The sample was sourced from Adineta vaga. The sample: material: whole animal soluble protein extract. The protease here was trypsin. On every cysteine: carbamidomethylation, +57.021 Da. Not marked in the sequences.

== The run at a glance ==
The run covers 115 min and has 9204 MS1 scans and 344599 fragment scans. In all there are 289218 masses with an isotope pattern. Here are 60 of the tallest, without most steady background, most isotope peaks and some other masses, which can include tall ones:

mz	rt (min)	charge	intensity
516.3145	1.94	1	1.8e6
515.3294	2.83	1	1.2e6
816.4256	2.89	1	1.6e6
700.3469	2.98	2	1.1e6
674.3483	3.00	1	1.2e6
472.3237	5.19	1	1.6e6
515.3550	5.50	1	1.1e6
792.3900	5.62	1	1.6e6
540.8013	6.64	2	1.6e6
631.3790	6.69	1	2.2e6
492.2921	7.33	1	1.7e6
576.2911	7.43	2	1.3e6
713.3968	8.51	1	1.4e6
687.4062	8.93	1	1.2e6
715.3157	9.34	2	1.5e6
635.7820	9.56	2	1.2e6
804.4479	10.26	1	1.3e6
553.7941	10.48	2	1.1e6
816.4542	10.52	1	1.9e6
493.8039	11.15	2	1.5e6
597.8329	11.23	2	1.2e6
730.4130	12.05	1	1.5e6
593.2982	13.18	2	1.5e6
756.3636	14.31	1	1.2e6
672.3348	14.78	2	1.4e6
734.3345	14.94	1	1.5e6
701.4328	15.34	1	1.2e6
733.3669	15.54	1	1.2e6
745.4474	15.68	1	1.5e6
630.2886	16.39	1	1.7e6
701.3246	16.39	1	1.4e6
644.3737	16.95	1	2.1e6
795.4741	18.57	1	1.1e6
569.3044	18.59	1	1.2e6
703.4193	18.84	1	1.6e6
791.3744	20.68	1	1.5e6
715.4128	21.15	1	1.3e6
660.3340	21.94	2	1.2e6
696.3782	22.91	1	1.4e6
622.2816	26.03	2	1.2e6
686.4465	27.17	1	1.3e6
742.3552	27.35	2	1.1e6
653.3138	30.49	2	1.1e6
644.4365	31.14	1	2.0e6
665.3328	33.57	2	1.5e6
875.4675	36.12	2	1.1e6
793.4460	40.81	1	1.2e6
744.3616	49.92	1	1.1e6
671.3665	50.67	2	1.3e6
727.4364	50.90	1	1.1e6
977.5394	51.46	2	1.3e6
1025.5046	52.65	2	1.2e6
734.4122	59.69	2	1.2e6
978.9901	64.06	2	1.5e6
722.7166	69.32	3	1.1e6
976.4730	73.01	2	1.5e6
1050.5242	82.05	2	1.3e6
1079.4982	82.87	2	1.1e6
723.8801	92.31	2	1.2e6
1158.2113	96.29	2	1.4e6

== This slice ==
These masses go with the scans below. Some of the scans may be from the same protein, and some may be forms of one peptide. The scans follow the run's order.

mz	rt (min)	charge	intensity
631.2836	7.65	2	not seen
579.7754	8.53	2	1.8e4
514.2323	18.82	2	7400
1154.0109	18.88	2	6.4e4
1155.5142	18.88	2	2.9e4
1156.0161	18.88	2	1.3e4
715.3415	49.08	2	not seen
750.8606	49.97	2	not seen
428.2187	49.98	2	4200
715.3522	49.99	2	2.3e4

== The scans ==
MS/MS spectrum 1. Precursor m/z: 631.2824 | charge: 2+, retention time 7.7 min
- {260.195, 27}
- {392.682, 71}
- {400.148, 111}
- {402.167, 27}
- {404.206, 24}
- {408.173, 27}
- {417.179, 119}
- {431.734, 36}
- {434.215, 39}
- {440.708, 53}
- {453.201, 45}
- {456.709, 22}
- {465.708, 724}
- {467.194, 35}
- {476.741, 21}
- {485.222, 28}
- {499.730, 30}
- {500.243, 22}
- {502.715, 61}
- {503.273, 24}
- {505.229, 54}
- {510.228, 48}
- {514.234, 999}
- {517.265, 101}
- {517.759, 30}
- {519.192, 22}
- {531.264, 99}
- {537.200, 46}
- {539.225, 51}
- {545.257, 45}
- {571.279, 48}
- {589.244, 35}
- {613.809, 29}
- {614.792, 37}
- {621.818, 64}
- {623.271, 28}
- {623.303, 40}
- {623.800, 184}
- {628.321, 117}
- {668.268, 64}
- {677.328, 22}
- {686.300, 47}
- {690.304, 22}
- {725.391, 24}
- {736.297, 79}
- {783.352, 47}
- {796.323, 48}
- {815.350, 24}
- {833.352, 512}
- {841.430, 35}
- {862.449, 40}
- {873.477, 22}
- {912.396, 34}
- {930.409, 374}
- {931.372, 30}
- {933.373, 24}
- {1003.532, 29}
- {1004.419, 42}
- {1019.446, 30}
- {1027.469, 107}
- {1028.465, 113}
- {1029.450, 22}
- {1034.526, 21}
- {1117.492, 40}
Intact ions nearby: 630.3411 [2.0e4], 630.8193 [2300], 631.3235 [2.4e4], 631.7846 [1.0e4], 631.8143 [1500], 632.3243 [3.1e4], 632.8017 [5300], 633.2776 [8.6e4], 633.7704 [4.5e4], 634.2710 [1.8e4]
Best hit: YAPPPGAAHHDE
Confidence: 99%
Annotation:
514.234: y10++
465.708: y9++
833.352: y8
930.409: y9
417.179: y8++
1028.465: y10 M+1
400.148: y3
1027.469: y10
531.264: int. PPGAAH
736.297: y7
505.229: y10-H2O++
537.200: y4
434.215: int. PGAAH
912.396: y9-H2O
408.173: y8-H2O++
815.350: y8-H2O
500.243: b10++
519.192: y4-H2O
456.709: y9-H2O++

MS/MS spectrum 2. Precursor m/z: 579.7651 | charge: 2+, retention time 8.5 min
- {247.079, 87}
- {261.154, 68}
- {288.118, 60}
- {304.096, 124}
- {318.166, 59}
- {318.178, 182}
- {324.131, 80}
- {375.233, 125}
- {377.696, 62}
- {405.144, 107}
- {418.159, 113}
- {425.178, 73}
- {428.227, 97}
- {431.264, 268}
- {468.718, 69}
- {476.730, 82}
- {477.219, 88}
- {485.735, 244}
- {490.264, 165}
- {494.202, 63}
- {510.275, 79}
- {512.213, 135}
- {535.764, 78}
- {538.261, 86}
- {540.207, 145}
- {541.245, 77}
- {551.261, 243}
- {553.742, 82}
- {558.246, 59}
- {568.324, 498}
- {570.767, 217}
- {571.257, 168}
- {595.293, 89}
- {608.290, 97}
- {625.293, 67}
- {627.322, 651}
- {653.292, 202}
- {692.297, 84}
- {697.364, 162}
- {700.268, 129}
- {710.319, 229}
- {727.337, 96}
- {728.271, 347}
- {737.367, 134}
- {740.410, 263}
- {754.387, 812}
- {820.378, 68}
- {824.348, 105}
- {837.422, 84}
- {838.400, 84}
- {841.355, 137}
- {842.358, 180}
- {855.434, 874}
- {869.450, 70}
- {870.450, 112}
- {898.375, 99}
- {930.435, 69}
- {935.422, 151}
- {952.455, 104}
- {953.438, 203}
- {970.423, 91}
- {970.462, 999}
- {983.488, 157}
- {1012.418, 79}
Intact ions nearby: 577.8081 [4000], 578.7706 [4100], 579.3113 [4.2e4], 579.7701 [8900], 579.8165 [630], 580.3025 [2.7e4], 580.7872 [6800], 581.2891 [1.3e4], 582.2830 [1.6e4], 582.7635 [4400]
Best hit: GMDTGEHLGNK
Confidence: 99%
Annotation:
970.462: y9
855.434: y8
754.387: y7
568.324: y5
728.271: b7
431.264: y4
485.735: y9++
551.261: y10++
570.767: p-H2O++
953.438: y9-NH3
318.178: y3
571.257: p-NH3++
697.364: y6
841.355: b8
737.367: y7-NH3
304.096: b3
405.144: b4
952.455: y9-H2O
898.375: b9
428.227: y8++
477.219: y9-NH3++
837.422: y8-H2O
838.400: y8-NH3
476.730: y9-H2O++
324.131: int. GEH
1012.418: b10
425.178: int. TGEH
261.154: y2
377.696: y7++
288.118: int. TGE

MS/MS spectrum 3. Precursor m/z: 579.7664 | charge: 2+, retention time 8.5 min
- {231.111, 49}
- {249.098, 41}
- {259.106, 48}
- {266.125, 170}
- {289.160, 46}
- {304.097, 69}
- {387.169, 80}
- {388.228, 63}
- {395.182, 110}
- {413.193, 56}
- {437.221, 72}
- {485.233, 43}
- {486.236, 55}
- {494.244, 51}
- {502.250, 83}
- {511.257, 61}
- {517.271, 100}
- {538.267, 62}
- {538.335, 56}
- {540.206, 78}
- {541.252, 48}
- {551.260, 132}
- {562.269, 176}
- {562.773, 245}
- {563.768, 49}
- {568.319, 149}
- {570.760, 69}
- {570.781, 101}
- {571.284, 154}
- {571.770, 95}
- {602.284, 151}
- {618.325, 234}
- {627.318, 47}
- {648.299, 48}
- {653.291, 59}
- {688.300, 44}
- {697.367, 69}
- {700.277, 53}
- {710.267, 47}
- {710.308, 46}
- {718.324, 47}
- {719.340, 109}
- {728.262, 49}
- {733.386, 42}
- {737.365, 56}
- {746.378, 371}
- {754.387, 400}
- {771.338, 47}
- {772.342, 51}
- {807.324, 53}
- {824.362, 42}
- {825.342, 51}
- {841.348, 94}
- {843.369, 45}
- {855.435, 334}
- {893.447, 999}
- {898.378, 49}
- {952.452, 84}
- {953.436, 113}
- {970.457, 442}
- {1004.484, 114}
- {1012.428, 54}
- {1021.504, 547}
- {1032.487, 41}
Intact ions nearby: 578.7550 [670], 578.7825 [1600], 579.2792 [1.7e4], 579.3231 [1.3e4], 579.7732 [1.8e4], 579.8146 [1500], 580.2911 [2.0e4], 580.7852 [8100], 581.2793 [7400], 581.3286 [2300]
The same precursor as scan 2 and at about the same time. The peaks in common include scan 2's b9, b10, y5, y6, y7, y8, y9 and y10++.
Best hit: GMDTGEHLGNK
Confidence: 99%
Annotation:
970.457: y9
754.387: y7
855.435: y8
568.319: y5
551.260: y10++
953.436: y9-NH3
841.348: b8
952.452: y9-H2O
697.367: y6
304.097: b3
570.760: p-H2O++
737.365: y7-NH3
1012.428: b10
700.277: a7
898.378: b9
728.262: b7
710.267: b7-H2O

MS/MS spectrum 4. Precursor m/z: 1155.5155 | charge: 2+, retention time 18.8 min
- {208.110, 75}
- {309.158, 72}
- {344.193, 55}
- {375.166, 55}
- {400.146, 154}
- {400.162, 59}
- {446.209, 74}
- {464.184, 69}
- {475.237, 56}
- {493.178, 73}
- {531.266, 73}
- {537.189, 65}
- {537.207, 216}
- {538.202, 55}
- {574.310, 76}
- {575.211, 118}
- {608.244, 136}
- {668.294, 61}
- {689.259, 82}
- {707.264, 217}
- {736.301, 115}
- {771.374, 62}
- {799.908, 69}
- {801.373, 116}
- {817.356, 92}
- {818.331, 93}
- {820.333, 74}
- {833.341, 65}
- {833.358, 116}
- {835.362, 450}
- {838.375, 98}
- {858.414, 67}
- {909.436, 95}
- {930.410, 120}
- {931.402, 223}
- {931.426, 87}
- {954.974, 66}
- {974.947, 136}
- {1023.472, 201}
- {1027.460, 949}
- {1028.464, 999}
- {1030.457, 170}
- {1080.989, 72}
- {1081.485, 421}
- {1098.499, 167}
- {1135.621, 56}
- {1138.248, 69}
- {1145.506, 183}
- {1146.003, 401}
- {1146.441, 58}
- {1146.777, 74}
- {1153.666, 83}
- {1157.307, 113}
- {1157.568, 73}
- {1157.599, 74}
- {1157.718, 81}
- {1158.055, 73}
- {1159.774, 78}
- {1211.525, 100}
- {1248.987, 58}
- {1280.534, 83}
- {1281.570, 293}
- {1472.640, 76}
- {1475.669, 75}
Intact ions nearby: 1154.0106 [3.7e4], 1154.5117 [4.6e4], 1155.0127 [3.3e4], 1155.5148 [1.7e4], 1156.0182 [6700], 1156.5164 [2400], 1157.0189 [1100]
Best hit: SGSEM[Oxidation]SNKPNYAPPPGAAHHDE at M+1
Confidence: 85%
Other possibilities: another sequence or form, 15%
Annotation:
1028.464: y10 M+1
1027.460: y10
1081.485: b21++
1146.003: p-H2O++
537.207: y4
1030.457: y19-H2O++
1098.499: y11
400.146: y3
608.244: y5
974.947: y18++
930.410: y9
833.358: y8
736.301: y7
1472.640: y14
531.266: int. PPGAAH
375.166: int. PNY

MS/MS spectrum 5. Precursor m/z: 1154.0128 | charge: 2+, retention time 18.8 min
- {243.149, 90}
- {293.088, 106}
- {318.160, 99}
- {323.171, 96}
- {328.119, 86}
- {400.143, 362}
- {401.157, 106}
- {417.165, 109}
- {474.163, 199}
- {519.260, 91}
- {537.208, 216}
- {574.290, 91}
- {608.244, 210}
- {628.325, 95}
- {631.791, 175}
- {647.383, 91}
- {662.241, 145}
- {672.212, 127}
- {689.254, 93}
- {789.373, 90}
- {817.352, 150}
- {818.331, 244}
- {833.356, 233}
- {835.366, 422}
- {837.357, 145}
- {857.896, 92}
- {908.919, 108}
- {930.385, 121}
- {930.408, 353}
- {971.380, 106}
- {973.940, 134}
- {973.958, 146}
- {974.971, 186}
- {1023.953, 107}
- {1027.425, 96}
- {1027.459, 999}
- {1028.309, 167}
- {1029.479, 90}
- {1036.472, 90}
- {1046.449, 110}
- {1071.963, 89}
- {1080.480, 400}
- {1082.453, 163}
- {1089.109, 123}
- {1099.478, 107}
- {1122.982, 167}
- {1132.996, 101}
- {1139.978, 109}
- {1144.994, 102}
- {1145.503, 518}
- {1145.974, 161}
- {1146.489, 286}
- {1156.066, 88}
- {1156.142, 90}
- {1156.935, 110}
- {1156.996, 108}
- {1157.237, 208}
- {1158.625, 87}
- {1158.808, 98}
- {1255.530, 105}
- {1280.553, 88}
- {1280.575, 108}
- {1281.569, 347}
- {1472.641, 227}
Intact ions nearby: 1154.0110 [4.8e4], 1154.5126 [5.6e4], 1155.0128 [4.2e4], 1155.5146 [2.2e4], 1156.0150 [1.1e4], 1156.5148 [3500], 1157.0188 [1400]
Best hit: unassigned

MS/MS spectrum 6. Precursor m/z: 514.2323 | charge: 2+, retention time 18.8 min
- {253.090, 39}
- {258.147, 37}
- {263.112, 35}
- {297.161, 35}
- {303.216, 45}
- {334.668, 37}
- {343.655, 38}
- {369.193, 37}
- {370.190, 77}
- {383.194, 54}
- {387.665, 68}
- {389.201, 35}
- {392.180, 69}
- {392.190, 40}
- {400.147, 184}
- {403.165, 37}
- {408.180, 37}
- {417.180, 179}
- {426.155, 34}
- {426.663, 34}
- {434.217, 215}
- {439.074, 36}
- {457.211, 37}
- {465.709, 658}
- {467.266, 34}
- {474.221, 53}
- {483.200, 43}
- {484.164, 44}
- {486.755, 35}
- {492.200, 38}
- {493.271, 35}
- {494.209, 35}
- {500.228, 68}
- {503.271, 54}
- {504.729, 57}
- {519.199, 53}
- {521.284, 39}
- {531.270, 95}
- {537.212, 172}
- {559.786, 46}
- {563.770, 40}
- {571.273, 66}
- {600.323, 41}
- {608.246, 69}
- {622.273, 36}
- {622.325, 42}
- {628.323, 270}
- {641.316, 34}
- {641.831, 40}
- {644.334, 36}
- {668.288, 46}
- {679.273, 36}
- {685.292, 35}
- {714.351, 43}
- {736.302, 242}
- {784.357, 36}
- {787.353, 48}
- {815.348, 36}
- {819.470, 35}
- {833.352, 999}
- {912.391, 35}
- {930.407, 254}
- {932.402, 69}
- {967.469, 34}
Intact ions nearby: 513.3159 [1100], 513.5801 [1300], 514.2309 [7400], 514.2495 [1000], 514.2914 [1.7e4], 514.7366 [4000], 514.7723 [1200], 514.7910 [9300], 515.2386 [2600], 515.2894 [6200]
Compared with scan 1, this peptide measures about 234.10 Da lighter. The peaks in common include that scan's y3, y4, y7, y8, y8++, y9 and y9++. Shifted by that mass, divided by the ion's charge: that scan's b10++ to 383.194 (b8++ here).
Best hit: PPPGAAHHDE
Confidence: 99%
Annotation:
833.352: y8
465.709: y9++
628.323: b7
930.407: y9
736.302: y7
434.217: int. PGAAH
400.147: y3
417.180: y8++
537.212: y4
531.270: int. PPGAAH
608.246: y5
571.273: int. PGAAHH
383.194: b8++
519.199: y4-H2O
600.323: a7
408.180: y8-H2O++
815.348: y8-H2O
679.273: y6
912.391: y9-H2O

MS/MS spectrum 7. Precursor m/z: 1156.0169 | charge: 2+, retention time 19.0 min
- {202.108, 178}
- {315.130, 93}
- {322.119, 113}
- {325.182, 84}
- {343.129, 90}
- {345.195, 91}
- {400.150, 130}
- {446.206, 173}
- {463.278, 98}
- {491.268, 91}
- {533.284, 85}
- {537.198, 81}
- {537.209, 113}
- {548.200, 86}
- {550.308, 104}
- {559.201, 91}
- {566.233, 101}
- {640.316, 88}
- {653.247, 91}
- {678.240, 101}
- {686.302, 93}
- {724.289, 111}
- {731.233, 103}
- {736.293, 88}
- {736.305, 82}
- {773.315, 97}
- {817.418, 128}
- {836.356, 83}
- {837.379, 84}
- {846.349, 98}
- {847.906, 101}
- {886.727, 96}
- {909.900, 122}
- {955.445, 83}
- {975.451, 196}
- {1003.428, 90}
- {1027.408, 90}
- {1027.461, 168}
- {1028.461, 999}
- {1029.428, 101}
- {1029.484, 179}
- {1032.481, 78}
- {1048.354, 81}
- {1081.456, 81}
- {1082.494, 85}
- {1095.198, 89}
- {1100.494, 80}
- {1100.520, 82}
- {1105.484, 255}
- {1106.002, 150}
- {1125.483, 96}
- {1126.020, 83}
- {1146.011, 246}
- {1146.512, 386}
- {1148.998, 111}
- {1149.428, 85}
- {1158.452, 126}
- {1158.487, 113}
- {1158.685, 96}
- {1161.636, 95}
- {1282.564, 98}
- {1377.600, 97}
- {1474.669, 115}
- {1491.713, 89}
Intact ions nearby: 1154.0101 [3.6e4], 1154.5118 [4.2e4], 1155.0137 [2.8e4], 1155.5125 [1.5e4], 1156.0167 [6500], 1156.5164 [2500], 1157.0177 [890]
Best hit: SGSEM[Oxidation]SNKPNYAPPPGAAHHDE at M+2
Confidence: 45%
Other possibilities: SGSEMSNKP[Oxidation]NYAPPPGAAHHDE at M+2, 10%; another sequence or form, 45%
The site of the modification is ambiguous.
Annotation (top candidate):
1028.461: y10 M+1
1146.512: p-NH3++
1146.011: p-H2O++
1027.461: y10
400.150: y3
537.209: y4
1282.564: b12
343.129: b4-H2O
955.445: b19++
736.305: y7
1081.456: b21++

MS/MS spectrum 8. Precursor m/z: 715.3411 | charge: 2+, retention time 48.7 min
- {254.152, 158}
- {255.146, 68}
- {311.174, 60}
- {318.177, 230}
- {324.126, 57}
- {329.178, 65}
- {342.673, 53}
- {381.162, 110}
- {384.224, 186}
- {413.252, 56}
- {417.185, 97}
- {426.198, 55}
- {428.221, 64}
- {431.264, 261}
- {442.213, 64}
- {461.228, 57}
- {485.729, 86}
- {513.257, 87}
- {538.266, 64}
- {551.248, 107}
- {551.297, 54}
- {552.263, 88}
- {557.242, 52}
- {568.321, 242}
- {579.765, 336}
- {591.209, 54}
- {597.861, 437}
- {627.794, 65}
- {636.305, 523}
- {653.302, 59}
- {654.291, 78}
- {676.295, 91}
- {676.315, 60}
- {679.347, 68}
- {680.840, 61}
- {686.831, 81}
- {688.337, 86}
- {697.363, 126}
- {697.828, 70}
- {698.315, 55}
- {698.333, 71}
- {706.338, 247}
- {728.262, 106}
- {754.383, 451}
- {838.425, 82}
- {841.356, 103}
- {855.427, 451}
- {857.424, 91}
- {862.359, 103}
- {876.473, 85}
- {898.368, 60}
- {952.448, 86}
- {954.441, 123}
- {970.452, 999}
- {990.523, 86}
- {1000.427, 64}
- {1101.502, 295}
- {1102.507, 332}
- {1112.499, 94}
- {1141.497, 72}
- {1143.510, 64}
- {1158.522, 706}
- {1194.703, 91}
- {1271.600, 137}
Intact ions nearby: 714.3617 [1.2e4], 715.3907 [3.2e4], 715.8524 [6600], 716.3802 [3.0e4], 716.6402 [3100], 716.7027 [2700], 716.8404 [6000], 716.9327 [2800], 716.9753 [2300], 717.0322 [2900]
Compared with scan 3, the neutral mass is about 271.15 Da heavier. Recurring here: scan 3's y5, y6, y7, y8, y9 and y10++. Moved by the same mass: scan 3's b8 to 1112.499 (b11 here).
Best hit: GTLGMDTGEHLGNK
Confidence: 99%
Annotation:
970.452: y9
1158.522: y11
636.305: y12++
754.383: y7
855.427: y8
579.765: y11++
1102.507: y10 M+1
1101.502: y10
431.264: y4
706.338: p-H2O++
568.321: y5
318.177: y3
254.152: b3-H2O
1271.600: y12
697.363: y6
551.248: y10++
862.359: b9
1112.499: b11
676.295: b7
485.729: y9++
952.448: y9-H2O
686.831: y13++
1141.497: y11-NH3
679.347: y6-H2O
329.178: b4
627.794: y12-NH3++
428.221: y8++
442.213: b5-H2O
311.174: b4-H2O
413.252: y4-H2O
551.297: y5-NH3
557.242: b6-H2O

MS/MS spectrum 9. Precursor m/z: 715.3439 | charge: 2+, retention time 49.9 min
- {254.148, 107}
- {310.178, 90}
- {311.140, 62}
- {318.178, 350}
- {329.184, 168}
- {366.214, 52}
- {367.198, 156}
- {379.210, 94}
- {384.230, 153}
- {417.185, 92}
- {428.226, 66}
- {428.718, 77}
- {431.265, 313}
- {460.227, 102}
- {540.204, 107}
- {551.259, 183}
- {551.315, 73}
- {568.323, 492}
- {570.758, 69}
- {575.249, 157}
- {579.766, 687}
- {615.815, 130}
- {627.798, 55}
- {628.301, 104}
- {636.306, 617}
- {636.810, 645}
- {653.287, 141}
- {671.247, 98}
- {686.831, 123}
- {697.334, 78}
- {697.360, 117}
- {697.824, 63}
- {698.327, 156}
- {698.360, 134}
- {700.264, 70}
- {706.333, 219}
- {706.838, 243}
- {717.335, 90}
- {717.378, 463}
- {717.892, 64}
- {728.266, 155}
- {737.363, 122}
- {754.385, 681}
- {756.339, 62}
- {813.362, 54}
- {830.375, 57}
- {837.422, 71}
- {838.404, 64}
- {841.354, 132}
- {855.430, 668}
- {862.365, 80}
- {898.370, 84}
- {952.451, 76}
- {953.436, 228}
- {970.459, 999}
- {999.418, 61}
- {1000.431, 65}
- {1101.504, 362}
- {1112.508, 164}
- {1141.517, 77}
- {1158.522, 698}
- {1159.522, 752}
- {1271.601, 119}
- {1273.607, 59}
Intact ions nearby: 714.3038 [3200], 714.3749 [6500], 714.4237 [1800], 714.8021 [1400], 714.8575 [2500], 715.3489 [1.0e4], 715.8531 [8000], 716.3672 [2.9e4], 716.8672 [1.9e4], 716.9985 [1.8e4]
The same precursor as scan 8. The peaks in common include scan 8's y9, y10, y10++, y11, y11++, y12, y12++ and y13++.
Best hit: GTLGMDTGEHLGNK
Confidence: 99%
Annotation:
970.459: y9
1159.522: y11 M+1
1158.522: y11
579.766: y11++
754.385: y7
855.430: y8
636.810: y12++ M+1
636.306: y12++
568.323: y5
1101.504: y10
318.178: y3
431.265: y4
706.838: p-NH3++
953.436: y9-NH3
706.333: p-H2O++
551.259: y10++
329.184: b4
1112.508: b11
575.249: b6
686.831: y13++
737.363: y7-NH3
1271.601: y12
697.360: y6
254.148: b3-H2O
460.227: b5
862.365: b9
952.451: y9-H2O
837.422: y8-H2O
570.758: y11-H2O++
428.226: y8++
838.404: y8-NH3
999.418: b10
627.798: y12-NH3++

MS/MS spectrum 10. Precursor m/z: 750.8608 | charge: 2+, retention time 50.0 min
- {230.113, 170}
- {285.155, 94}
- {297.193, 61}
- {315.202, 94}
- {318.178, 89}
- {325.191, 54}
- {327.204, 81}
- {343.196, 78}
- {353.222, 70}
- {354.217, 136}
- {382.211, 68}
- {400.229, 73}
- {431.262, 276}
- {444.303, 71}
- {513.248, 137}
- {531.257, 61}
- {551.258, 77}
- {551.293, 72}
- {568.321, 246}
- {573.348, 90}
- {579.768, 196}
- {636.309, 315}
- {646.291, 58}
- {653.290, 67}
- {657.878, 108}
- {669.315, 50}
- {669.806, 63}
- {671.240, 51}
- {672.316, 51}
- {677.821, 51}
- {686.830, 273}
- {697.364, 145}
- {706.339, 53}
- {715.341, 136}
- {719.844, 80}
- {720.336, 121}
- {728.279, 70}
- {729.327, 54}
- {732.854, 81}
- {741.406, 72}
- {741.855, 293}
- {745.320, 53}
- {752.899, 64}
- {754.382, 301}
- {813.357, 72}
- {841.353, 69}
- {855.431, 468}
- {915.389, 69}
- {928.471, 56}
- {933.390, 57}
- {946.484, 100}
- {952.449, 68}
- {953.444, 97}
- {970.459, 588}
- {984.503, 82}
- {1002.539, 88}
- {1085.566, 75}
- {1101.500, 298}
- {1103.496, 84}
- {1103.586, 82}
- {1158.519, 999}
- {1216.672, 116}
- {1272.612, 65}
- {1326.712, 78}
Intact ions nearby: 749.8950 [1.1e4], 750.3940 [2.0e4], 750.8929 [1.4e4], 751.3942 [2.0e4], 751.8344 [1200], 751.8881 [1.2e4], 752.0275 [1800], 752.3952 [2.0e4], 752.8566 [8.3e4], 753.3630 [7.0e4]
Compared with scan 9, the neutral mass is about 71.03 Da heavier. Recurring here: scan 9's y8, y9, y10, y10++, y11, y11++, y12++ and y13++. Shifted by that mass: that scan's b5 to 531.257 (b6 here), b6 to 646.291 (b7 here), b9 to 933.390 (b10 here).
Best hit: AGTLGMDTGEHLGNK
Confidence: 99%
Annotation:
1158.519: y11
970.459: y9
855.431: y8
636.309: y12++
754.382: y7
1101.500: y10
741.855: p-H2O++
431.262: y4
686.830: y13++
568.321: y5
579.768: y11++
230.113: b3
697.364: y6
513.248: b6-H2O
715.341: y14++
953.444: y9-NH3
285.155: int. LGN
315.202: a4
318.178: y3
343.196: b4
551.258: y10++
551.293: y5-NH3
915.389: b10-H2O
382.211: b5-H2O
952.449: y9-H2O
531.257: b6
646.291: b7
933.390: b10
325.191: b4-H2O
729.327: b8-H2O
706.339: y14-H2O++
677.821: y13-H2O++

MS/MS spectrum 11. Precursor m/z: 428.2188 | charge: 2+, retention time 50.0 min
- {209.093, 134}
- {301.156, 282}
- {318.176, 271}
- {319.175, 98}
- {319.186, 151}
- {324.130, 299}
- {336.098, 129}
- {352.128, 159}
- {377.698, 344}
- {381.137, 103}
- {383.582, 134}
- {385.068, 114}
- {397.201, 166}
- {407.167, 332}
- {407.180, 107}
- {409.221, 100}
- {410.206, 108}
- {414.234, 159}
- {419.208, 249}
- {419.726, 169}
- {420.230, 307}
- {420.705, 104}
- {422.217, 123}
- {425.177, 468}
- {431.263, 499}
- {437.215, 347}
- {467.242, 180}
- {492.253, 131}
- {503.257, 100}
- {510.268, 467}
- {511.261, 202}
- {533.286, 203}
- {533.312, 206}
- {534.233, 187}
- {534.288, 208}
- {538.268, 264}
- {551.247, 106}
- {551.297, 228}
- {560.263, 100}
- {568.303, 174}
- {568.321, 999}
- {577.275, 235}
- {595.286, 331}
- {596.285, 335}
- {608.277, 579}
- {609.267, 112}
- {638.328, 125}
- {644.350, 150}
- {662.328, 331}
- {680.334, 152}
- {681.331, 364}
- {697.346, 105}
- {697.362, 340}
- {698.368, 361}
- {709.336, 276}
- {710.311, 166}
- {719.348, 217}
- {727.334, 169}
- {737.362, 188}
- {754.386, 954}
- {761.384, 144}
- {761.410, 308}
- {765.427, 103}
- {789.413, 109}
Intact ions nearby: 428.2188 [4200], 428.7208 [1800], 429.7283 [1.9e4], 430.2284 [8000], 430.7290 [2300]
Compared with scan 2, the neutral mass is about 303.09 Da lighter. The peaks in common include that scan's y3, y4, y5, y6, y7 and y7++. Shifted by that mass: that scan's b7 to 425.177 (b4 here), b8 to 538.268 (b5 here), b9 to 595.286 (b6 here), b10 to 709.336 (b7 here).
Best hit: TGEHLGNK
Confidence: 99%
Annotation:
568.321: y5
754.386: y7
431.263: y4
425.177: b4
510.268: a5
681.331: a7
437.215: int. GEHL
377.698: y7++
697.362: y6
407.167: b4-H2O
595.286: b6
324.130: int. GEH
301.156: y3-NH3
709.336: b7
318.176: y3
538.268: b5
419.208: p-H2O++
577.275: b6-H2O
551.297: y5-NH3
737.362: y7-NH3
414.234: y4-NH3
680.334: y6-NH3
422.217: int. HLGN

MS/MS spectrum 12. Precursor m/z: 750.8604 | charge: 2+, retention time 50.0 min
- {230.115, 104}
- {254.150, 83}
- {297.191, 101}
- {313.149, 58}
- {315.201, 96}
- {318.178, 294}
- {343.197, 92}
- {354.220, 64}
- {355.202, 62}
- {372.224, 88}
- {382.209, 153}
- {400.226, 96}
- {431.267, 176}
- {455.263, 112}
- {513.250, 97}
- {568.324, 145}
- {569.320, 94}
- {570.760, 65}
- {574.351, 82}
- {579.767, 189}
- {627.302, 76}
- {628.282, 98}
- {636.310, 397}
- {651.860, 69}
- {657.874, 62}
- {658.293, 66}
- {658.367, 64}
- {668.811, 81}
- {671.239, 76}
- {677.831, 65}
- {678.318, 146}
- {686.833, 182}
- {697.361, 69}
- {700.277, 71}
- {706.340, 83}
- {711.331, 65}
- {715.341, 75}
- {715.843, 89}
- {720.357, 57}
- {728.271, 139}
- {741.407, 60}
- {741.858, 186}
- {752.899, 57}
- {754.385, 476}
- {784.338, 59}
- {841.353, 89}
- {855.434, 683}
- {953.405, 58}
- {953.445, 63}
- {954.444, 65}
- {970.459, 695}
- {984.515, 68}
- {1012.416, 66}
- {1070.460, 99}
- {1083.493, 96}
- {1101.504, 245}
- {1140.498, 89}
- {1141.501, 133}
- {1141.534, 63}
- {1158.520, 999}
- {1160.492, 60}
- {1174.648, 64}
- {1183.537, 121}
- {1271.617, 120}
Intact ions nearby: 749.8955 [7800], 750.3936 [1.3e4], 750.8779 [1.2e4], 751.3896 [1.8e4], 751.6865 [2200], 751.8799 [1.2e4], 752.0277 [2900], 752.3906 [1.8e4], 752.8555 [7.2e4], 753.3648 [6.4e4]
Same precursor as scan 10 and at about the same time. Recurring here: that scan's y8, y9, y10, y11, y11++, y12++, y13++ and y14++.
Best hit: AGTLGMDTGEHLGNK
Confidence: 99%
Annotation:
1158.520: y11
970.459: y9
855.434: y8
754.385: y7
636.310: y12++
318.178: y3
1101.504: y10
579.767: y11++
741.858: p-H2O++
686.833: y13++
431.267: y4
382.209: b5-H2O
678.318: y13-NH3++
568.324: y5
1141.501: y11-NH3
1183.537: b12
1271.617: y12
230.115: b3
1070.460: b11
628.282: b7-H2O
513.250: b6-H2O
315.201: a4
400.226: b5
1083.493: y10-H2O
343.197: b4
715.843: y14++ M+1
1140.498: y11-H2O
372.224: a5
706.340: y14-H2O++
668.811: b14-H2O++
627.302: y12-H2O++
715.341: y14++
697.361: y6
570.760: y11-H2O++
954.444: y9-NH3 M+1
677.831: y13-H2O++
953.445: y9-NH3

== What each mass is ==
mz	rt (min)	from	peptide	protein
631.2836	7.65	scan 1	YAPPPGAAHHDE	LIM zinc-binding domain-containing protein (A0A814SZD4)
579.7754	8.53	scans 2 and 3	GMDTGEHLGNK	LIM zinc-binding domain-containing protein (A0A814SZD4)
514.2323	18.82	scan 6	PPPGAAHHDE	LIM zinc-binding domain-containing protein (A0A814SZD4)
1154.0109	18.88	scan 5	unassigned	-
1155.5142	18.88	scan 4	SGSEM[Oxidation]SNKPNYAPPPGAAHHDE at M+1	LIM zinc-binding domain-containing protein (A0A814SZD4)
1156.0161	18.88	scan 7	SGSEM[Oxidation]SNKPNYAPPPGAAHHDE at M+2 (only a guess)	LIM zinc-binding domain-containing protein (A0A814SZD4), if the peptide is right
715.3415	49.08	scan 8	GTLGMDTGEHLGNK	LIM zinc-binding domain-containing protein (A0A814SZD4)
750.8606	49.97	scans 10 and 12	AGTLGMDTGEHLGNK	LIM zinc-binding domain-containing protein (A0A814SZD4)
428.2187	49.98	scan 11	TGEHLGNK	LIM zinc-binding domain-containing protein (A0A814SZD4)
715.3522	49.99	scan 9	GTLGMDTGEHLGNK	LIM zinc-binding domain-containing protein (A0A814SZD4)

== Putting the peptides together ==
- Scans 1, 2, 3, 4, 6, 8, 9, 10, 11 and 12: 7 peptides of LIM zinc-binding domain-containing protein (EDS130_LOCUS13310, A0A814SZD4, Adineta ricciae). These scans cover residues 78-114 of its 114 residues. Scan 7 may belong here too.